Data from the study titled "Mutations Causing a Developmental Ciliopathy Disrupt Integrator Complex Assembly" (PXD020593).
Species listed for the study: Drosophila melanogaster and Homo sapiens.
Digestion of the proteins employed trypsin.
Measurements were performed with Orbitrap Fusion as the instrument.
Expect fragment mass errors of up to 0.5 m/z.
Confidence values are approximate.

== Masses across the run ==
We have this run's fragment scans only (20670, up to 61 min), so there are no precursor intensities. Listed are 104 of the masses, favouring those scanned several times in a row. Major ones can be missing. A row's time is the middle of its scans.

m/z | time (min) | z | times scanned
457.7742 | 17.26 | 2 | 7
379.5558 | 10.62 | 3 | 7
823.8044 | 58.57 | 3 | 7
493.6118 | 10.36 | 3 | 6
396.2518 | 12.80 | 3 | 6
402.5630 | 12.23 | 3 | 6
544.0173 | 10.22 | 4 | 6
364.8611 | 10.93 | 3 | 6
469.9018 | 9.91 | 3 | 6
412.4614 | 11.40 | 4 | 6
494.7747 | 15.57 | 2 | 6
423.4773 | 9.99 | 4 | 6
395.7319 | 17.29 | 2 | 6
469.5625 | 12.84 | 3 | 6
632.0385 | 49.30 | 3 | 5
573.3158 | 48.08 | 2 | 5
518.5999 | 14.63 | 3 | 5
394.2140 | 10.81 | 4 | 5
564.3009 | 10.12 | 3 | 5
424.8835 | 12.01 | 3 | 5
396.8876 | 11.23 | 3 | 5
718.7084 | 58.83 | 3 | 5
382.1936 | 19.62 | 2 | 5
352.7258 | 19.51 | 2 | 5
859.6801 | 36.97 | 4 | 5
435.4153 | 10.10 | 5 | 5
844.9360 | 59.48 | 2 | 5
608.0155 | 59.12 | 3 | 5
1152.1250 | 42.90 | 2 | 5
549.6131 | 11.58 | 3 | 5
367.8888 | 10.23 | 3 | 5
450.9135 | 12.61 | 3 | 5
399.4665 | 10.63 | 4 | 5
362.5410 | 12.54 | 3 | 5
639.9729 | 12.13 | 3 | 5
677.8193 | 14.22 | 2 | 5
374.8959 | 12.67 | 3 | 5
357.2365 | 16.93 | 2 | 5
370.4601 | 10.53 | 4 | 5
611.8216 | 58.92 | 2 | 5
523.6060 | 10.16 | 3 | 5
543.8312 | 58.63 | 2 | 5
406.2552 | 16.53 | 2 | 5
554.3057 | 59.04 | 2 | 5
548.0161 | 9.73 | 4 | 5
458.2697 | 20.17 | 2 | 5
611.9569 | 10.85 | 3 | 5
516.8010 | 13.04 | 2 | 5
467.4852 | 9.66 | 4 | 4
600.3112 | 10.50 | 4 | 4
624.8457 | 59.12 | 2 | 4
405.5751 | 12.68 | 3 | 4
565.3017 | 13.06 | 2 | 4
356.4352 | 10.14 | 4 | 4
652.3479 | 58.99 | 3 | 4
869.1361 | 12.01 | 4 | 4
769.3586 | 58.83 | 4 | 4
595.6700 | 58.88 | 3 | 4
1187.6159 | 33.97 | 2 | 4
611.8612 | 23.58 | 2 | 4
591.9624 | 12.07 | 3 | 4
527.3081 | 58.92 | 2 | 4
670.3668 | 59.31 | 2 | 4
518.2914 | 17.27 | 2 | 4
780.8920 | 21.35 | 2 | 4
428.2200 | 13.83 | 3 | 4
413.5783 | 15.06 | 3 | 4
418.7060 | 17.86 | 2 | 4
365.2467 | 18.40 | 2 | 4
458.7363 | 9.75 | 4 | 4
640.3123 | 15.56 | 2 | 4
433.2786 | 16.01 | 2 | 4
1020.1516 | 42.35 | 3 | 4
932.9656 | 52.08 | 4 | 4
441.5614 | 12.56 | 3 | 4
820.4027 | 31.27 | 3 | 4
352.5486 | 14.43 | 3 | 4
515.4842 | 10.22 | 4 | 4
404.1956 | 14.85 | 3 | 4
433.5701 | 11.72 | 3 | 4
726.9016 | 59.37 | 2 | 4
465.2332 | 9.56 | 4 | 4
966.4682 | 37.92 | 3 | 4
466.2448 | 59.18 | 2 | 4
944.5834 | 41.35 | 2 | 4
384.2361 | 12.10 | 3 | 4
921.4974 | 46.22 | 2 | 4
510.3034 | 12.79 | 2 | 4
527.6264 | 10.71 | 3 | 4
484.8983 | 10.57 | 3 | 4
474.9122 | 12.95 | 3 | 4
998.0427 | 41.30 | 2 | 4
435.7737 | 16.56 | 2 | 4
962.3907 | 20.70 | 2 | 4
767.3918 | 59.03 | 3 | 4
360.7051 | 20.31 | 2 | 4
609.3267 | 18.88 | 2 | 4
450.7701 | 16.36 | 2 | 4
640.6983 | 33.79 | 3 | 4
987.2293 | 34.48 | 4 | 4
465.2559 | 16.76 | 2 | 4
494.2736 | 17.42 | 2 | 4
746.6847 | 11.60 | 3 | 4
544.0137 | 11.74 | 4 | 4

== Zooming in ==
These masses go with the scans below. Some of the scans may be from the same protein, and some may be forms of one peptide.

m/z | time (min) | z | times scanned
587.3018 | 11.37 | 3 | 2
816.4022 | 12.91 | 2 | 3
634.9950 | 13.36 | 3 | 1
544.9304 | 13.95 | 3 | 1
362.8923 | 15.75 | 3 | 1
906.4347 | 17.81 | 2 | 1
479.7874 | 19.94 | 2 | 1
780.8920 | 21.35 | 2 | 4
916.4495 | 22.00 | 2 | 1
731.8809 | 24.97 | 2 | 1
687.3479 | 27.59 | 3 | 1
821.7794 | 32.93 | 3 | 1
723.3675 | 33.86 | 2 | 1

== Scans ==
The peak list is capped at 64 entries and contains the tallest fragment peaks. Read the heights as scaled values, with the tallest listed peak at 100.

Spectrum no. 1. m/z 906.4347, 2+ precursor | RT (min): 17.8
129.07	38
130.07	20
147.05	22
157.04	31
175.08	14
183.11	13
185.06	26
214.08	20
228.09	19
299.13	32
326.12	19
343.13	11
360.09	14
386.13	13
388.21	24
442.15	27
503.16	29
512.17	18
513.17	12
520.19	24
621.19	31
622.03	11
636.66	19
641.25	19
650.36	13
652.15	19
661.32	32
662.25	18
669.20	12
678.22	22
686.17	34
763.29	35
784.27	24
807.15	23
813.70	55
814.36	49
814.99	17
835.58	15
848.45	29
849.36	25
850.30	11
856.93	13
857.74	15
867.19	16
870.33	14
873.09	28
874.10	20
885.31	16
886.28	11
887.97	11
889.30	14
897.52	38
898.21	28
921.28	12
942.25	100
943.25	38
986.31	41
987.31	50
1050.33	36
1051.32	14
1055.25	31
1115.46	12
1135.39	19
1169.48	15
Peak assignments: 147.05 = y1+ +K, 360.09 = y3+ +NV, 520.19 = y4+ +C[+57.0215], 621.19 = y5+ +T, 784.27 = y6+ +Y, 885.31 = y7+ +T, 942.25 = y8+ +G, 1055.25 = y9+ +L, 1169.48 = y10+ +N, 814.36 = y14++, 185.06 = b2+ +AI, 299.13 = b3+ +N, 386.13 = b4+ +S, 870.33 = b8+, 129.07 = y1-H2O+, 228.09 = y2-H2O+, 343.13 = y3-NH3+, 503.16 = y4-NH3+, 157.04 = a2+, 897.52 = parent-H2O++, 622.03 = y5+ isotope, 886.28 = y7+ isotope, 943.25 = y8+ isotope
First choice: AINSQENLGTYTC[+57.0215]NVK (99%)
From: Anaphase-promoting complex subunit 4 (APC4, Q95R47)

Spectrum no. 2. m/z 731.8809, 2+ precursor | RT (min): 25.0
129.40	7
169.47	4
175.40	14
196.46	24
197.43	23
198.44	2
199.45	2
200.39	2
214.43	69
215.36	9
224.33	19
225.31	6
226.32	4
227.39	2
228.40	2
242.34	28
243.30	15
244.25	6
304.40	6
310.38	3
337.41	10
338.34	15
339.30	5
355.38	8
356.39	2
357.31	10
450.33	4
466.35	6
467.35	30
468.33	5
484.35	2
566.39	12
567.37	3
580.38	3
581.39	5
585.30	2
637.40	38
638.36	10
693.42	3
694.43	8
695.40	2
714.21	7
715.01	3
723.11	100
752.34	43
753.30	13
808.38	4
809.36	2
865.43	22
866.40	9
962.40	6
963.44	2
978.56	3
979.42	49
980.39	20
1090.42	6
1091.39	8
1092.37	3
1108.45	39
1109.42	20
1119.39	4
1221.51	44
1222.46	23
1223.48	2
Peak assignments: 175.40 = y1+ +R, 304.40 = y2+ +E, 566.39 = y4+ +VY, 637.40 = y5+ +A, 752.34 = y6+ +D, 865.43 = y7+ +L, 979.42 = y8+ +N, 1108.45 = y9+ +E, 1221.51 = y10+ +L, 242.34 = b2+ +QI, 355.38 = b3+ +L, 484.35 = b4+ +E, 450.33 = y3-NH3+, 962.40 = y8-NH3+, 1090.42 = y9-H2O+, 224.33 = b2-H2O+, 337.41 = b3-H2O+, 338.34 = b3-NH3+, 466.35 = b4-H2O+, 580.38 = b5-H2O+, 581.39 = b5-NH3+, 693.42 = b6-H2O+, 694.43 = b6-NH3+, 808.38 = b7-H2O+, 978.56 = b9-H2O+, 214.43 = a2+, 467.35 = y3+ or b4-NH3+, 723.11 = parent-H2O++, 356.39 = b3+ isotope, 567.37 = y4+ isotope, 638.36 = y5+ isotope, 695.40 = b6-NH3+ isotope, 753.30 = y6+ isotope, 866.40 = y7+ isotope, 963.44 = y8-NH3+ isotope, 980.39 = y8+ isotope, 1109.42 = y9+ isotope, 1222.46 = y10+ isotope
First choice: QILENLDAVYER (99%)
From: Copia protein (GIP, P04146)

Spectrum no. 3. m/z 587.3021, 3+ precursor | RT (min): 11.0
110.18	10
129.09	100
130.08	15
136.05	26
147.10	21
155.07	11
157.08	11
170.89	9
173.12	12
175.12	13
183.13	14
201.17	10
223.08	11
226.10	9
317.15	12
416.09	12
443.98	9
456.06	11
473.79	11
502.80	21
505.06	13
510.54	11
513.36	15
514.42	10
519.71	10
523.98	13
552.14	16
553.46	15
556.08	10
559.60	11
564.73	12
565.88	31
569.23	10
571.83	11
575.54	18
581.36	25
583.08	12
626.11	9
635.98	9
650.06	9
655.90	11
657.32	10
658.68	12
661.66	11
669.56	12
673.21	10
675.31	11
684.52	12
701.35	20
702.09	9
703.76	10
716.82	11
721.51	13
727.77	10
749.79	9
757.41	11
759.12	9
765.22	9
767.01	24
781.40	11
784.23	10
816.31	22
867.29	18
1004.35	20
Peak assignments: 147.10 = y1+ +K, 867.29 = y7+, 1004.35 = y8+ +H, 502.80 = y8++, 701.35 = y12++, 767.01 = y13++ +M, 816.31 = y14++ +V, 657.32 = b6+, 675.31 = b12++, 129.09 = y1-H2O+, 552.14 = y9++ or b10-H2O++, 581.36 = parent-H2O+++, 110.18 = H immonium, 136.05 = Y immonium
First choice: KVMNAIVHNNNNTYK (99%)
From: Copia protein (GIP, P04146)

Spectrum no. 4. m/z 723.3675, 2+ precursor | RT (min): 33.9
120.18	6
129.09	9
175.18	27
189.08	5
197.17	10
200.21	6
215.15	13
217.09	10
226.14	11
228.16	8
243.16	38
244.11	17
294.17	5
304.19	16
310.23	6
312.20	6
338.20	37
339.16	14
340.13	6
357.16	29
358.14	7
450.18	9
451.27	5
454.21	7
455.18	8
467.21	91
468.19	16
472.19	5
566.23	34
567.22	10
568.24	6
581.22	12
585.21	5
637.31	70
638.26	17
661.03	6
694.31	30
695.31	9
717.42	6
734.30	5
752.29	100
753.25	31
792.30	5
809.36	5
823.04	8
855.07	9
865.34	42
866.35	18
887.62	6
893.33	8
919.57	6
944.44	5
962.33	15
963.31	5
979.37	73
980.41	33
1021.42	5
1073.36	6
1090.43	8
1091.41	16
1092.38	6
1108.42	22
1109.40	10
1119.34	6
Compared with scan 2, the neutral mass is about 17.03 Da lighter. Recurring here: scan 2's y1+, y2+, y4+, y5+, y6+, y7+, y8+ and y9+. Moved by the same mass: scan 2's b3+ to 338.20.
Peak assignments: 175.18 = y1+ +R, 304.19 = y2+ +E, 566.23 = y4+ +VY, 637.31 = y5+ +A, 752.29 = y6+ +D, 865.34 = y7+ +L, 979.37 = y8+ +N, 1108.42 = y9+ +E, 338.20 = b3+ +[-17.0265]-QIL, 581.22 = b5+ +EN, 694.31 = b6+ +L, 809.36 = b7+ +D, 734.30 = y6-H2O+, 1090.43 = y9-H2O+, 1091.41 = y9-NH3+, 792.30 = b7-NH3+, 197.17 = a2+, 310.23 = a3+, 450.18 = b4-NH3+ or y3-NH3+, 467.21 = y3+ or b4+, 962.33 = b9-NH3+ or y8-NH3+, 567.22 = y4+ isotope, 638.26 = y5+ isotope, 695.31 = b6+ isotope, 753.25 = y6+ isotope, 866.35 = y7+ isotope, 980.41 = y8+ isotope, 1092.38 = y9-NH3+ isotope, 1109.40 = y9+ isotope
First choice: [-17.0265]-QILENLDAVYER (99%)
From: Copia protein (GIP, P04146)

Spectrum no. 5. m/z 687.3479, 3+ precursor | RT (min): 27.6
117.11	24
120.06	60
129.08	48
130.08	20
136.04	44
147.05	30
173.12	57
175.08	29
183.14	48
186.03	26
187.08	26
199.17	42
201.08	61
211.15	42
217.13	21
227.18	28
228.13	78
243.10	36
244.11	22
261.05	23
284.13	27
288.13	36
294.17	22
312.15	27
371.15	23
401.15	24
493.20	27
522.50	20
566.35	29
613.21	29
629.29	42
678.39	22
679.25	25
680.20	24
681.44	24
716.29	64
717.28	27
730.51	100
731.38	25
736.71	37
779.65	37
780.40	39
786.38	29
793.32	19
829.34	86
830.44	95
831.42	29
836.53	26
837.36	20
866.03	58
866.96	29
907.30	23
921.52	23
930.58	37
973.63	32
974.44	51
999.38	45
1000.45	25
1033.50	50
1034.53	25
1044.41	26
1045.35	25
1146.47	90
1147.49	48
Peak assignments: 147.05 = y1+ +K, 294.17 = y2+ +F, 493.20 = y5+ +GAA, 679.25 = y7+ +AD, 907.30 = y9+ +DI, 1044.41 = y10+ +H, 730.51 = y14++, 779.65 = y15++ +V, 830.44 = y16++ +T, 866.03 = y17++ +A, 930.58 = y18++ +E, 974.44 = y19++ +S, 201.08 = b2+ +LS, 401.15 = b4+ +EA, 129.08 = y1-H2O+, 921.52 = y18-H2O++, 312.15 = b3-H2O+, 173.12 = a2+, 183.14 = b2-H2O+ or y3++, 120.06 = F immonium
First choice: LSEATVSQSIHDIADGAAFK (99%)
From: Anaphase-promoting complex subunit 4 (APC4, Q95R47)

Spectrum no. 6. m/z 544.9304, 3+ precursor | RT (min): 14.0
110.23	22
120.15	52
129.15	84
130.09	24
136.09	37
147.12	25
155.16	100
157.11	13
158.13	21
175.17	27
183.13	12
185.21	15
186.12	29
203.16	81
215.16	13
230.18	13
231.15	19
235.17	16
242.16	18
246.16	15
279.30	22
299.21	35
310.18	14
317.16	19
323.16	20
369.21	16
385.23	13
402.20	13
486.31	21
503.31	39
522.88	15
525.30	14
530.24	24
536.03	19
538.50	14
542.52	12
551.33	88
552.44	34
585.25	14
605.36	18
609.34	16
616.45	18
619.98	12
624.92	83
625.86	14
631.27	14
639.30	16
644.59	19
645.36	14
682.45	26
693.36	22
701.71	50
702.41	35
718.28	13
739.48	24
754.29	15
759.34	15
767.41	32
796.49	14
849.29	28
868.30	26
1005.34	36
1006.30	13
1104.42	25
Against scan 3, the neutral mass is about 127.12 Da lighter. The peaks in common include that scan's y1+, y12++ and y13++.
Peak assignments: 147.12 = y1+ +K, 310.18 = y2+ +Y, 525.30 = y4+ +NT, 639.30 = y5+ +N, 754.29 = y6+ +N[+0.9840], 868.30 = y7+ +N, 1005.34 = y8+ +H, 503.31 = y8++, 1104.42 = y9+ +V, 609.34 = y10++ +I, 701.71 = y12++ +NA, 767.41 = y13++ +M, 231.15 = b2+ +VM, 129.15 = y1-H2O+, 203.16 = a2+, 317.16 = a3+, 136.09 = Y immonium, 1006.30 = y8+ isotope
First choice: VMNAIVHNN[+0.9840]NNTYK (80%) / VMNAIVHN[+0.9840]NNNTYK (10%) / VMNAIVHNNN[+0.9840]NTYK (10%)
The doubt is over which residue is modified.
From: Copia protein (GIP, P04146)

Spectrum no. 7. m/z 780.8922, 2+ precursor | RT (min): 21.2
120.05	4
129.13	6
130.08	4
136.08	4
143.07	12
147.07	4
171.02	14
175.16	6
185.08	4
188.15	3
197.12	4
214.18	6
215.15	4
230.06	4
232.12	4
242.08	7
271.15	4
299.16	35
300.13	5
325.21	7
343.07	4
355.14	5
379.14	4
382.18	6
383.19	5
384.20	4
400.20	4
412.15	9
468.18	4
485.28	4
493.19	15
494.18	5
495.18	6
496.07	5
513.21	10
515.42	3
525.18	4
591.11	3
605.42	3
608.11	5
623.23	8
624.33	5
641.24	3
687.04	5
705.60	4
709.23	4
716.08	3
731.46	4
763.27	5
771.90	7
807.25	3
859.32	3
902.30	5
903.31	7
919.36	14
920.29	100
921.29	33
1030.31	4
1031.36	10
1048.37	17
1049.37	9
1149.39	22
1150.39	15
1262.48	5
Peak assignments: no assignments
First choice: no confident match

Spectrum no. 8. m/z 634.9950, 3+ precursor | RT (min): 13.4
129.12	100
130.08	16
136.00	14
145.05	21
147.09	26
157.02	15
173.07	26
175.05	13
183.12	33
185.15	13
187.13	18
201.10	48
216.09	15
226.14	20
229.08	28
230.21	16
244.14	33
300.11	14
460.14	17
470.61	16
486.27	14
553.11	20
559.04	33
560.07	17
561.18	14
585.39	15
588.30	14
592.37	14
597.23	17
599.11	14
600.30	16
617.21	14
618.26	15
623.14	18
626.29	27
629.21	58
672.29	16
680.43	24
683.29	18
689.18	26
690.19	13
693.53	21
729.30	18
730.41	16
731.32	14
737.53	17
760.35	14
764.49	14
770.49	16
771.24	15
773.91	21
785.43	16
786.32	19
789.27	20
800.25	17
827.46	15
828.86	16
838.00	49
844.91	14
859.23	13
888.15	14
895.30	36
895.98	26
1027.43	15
Peak assignments: 147.09 = y1+ +K, 244.14 = y2+ +P, 588.30 = y5+ +ESK, 680.43 = y12++, 838.00 = y15++ +AED, 559.04 = y15+++, 895.30 = y16++ +D, 229.08 = b2+ +LD, 300.11 = b3+ +A, 672.29 = b6+ +EDK, 785.43 = b7+ +I, 129.12 = y1-H2O+, 226.14 = y2-H2O+, 201.10 = a2+, 629.21 = parent-H2O+++
First choice: LDAEDKIKDATDESKPK (99%)
From: Protein DEK (Dek, Q8T0D3)

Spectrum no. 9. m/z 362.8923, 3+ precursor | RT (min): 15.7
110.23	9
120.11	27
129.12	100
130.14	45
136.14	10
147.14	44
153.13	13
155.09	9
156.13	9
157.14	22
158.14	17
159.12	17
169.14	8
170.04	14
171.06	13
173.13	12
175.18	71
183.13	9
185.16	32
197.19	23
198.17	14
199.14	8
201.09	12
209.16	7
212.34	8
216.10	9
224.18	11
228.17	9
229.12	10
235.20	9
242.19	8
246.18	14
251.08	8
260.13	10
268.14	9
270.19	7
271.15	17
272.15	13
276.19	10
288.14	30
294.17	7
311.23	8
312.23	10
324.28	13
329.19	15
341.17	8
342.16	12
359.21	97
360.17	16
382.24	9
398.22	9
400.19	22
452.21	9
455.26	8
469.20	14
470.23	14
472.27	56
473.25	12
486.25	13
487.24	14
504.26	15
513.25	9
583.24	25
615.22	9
Peak assignments: 175.18 = y1+ +R, 288.14 = y2+ +L, 359.21 = y3+ +A, 472.27 = y4+ +L, 216.10 = b2+ +KS, 329.19 = b3+ +L, 487.24 = b5+ +AS, 615.22 = b6+ +Q, 270.19 = y2-H2O+, 271.15 = y2-NH3+, 341.17 = y3-H2O+, 342.16 = y3-NH3+, 455.26 = y4-NH3+, 382.24 = b4-H2O+, 400.19 = b4+ or b8++, 360.17 = y3+ isotope, 473.25 = y4+ isotope
First choice: KSLASQLALR (99%)
From: Copia protein (GIP, P04146)

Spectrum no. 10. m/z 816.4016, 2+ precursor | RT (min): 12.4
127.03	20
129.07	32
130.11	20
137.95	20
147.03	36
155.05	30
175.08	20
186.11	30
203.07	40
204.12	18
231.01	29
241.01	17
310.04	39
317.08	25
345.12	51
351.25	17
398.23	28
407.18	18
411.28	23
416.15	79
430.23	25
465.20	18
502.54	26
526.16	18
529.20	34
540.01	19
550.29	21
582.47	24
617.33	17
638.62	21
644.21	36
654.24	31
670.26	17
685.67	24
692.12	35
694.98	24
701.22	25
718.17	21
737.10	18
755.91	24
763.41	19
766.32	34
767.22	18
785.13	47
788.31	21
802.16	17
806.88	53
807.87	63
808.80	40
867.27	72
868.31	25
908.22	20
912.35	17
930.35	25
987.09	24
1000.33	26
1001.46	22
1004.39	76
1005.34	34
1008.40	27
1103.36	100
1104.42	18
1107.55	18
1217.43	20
Against scan 3, the neutral mass is about 128.10 Da lighter. The peaks in common include that scan's y1+, y7+, y8+ and y12++. Shifted by that mass: scan 3's b6+ to 529.20 (b5+ here).
Peak assignments: 147.03 = y1+ +K, 310.04 = y2+ +Y, 411.28 = y3+ +T, 867.27 = y7+, 1004.39 = y8+ +H, 1103.36 = y9+ +V, 644.21 = y11++ +AI, 701.22 = y12++ +N, 231.01 = b2+ +VM, 345.12 = b3+ +N, 416.15 = b4+ +A, 529.20 = b5+ +I, 1107.55 = b10+, 129.07 = y1-H2O+, 203.07 = a2+, 317.08 = a3+, 807.87 = parent-H2O++, 868.31 = y7+ isotope, 1005.34 = y8+ isotope, 1104.42 = y9+ isotope
First choice: VMNAIVHNNNNTYK (99%)
From: Copia protein (GIP, P04146)

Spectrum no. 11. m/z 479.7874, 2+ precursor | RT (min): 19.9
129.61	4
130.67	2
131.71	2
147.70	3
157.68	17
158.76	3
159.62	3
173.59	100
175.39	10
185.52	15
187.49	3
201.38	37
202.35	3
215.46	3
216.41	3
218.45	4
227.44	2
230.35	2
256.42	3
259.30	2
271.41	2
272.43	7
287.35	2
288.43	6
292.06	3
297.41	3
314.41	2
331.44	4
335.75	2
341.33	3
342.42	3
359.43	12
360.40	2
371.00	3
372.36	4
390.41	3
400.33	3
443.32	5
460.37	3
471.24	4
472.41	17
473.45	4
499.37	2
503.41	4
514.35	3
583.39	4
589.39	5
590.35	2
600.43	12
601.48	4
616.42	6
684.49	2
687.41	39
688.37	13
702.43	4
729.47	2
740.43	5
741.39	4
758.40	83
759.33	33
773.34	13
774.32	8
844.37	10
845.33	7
Compared with scan 9, this peptide measures about 128.09 Da lighter. The peaks in common include that scan's y1+, y2+ and y4+. Shifted by that mass: that scan's b3+ to 201.38 (b2+ here).
Peak assignments: 175.39 = y1+ +R, 288.43 = y2+ +L, 472.41 = y4+ +LA, 687.41 = y6+ +SQ, 758.40 = y7+ +A, 201.38 = b2+ +SL, 272.43 = b3+ +A, 271.41 = y2-NH3+, 173.59 = a2+, 359.43 = y3+ or b4+, 600.43 = b6+ or y5+, 473.45 = y4+ isotope, 688.37 = y6+ isotope, 759.33 = y7+ isotope
First choice: SLASQLALR (99%)
From: Copia protein (GIP, P04146)

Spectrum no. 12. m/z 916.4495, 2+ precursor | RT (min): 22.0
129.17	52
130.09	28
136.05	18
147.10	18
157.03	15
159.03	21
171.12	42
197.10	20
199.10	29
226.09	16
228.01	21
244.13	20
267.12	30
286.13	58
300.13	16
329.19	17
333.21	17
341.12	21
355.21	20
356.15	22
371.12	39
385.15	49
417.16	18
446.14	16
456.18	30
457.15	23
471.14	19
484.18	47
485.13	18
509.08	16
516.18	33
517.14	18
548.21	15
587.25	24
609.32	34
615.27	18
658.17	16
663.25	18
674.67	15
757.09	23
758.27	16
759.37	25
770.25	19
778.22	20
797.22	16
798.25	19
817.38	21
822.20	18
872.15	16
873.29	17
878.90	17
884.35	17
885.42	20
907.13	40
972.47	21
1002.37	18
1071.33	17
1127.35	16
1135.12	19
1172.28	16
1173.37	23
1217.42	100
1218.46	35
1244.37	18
Peak assignments: 147.10 = y1+ +K, 548.21 = y4+ +SWK, 663.25 = y5+ +D, 778.22 = y6+ +D, 1217.42 = y10+, 609.32 = y10++, 674.67 = y11++ +M, 817.38 = y14++ +DGL, 199.10 = b2+ +VV, 371.12 = b4+ +DG, 484.18 = b5+ +L, 615.27 = b6+ +M, 129.17 = y1-H2O+, 171.12 = a2+, 286.13 = a3+, 456.18 = a5+, 587.25 = a6+, 907.13 = parent-H2O++, 159.03 = W immonium, 485.13 = b5+ isotope, 1218.46 = y10+ isotope
First choice: VVDGLMPNEVDDSWKK (99%)
From: Copia protein (GIP, P04146)

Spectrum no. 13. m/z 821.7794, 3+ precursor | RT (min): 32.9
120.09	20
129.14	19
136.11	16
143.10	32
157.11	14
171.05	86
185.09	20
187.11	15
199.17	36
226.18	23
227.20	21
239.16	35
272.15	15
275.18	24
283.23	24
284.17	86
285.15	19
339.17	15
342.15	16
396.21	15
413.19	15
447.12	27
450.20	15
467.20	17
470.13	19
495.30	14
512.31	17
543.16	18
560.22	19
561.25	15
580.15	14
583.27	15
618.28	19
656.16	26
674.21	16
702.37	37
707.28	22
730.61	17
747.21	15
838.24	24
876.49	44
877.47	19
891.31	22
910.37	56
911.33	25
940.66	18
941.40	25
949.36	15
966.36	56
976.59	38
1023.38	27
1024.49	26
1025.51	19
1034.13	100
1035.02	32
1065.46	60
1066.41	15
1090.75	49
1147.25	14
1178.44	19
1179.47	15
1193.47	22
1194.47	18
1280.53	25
Peak assignments: 275.18 = y2+ +KK, 618.28 = y5+ +DDI, 747.21 = y6+ +E, 910.37 = y7+ +Y, 1023.38 = y8+ +I, 1193.47 = y10+ +GL, 1280.53 = y11+ +S, 876.49 = y16++, 941.40 = y17++ +E, 976.59 = y18++ +A, 1034.13 = y19++ +D, 1090.75 = y20++ +L, 1147.25 = y21++ +L, 171.05 = b2+ +VA, 284.17 = b3+ +L, 199.17 = b4++ +L, 583.27 = b6+ +DA, 143.10 = a2+, 512.31 = b5+ or y8++, 136.11 = Y immonium, 911.33 = y7+ isotope, 1194.47 = y10+ isotope
First choice: VALLDAESGTIISGLIYEDDIKK (99%)
From: Anaphase-promoting complex subunit 4 (APC4, Q95R47)

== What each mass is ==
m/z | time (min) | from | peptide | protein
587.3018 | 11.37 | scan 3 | KVMNAIVHNNNNTYK | GIP
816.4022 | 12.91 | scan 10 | VMNAIVHNNNNTYK | GIP
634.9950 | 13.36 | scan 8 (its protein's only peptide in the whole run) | LDAEDKIKDATDESKPK | Dek (rests on one peptide)
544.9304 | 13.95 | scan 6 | VMNAIVHNN[+0.9840]NNTYK (site uncertain) | GIP
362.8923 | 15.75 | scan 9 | KSLASQLALR | GIP
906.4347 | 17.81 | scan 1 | AINSQENLGTYTC[+57.0215]NVK | APC4
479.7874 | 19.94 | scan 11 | SLASQLALR | GIP
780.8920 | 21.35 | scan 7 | not assigned | -
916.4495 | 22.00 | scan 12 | VVDGLMPNEVDDSWKK | GIP
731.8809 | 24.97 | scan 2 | QILENLDAVYER | GIP
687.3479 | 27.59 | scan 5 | LSEATVSQSIHDIADGAAFK | APC4
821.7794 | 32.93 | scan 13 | VALLDAESGTIISGLIYEDDIKK | APC4
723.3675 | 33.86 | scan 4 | [-17.0265]-QILENLDAVYER | GIP

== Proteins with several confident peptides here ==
- Scans 1, 5 and 13: 3 peptides of Anaphase-promoting complex subunit 4 (APC4, Q95R47). These scans cover residues 83-105, 111-126 and 687-706 of its 775 residues.
- Scans 2, 3, 4, 6, 9, 10, 11 and 12: 6 peptides of Copia protein (GIP, P04146). These scans cover residues 35-50, 79-100 and 193-207 of its 1409 residues.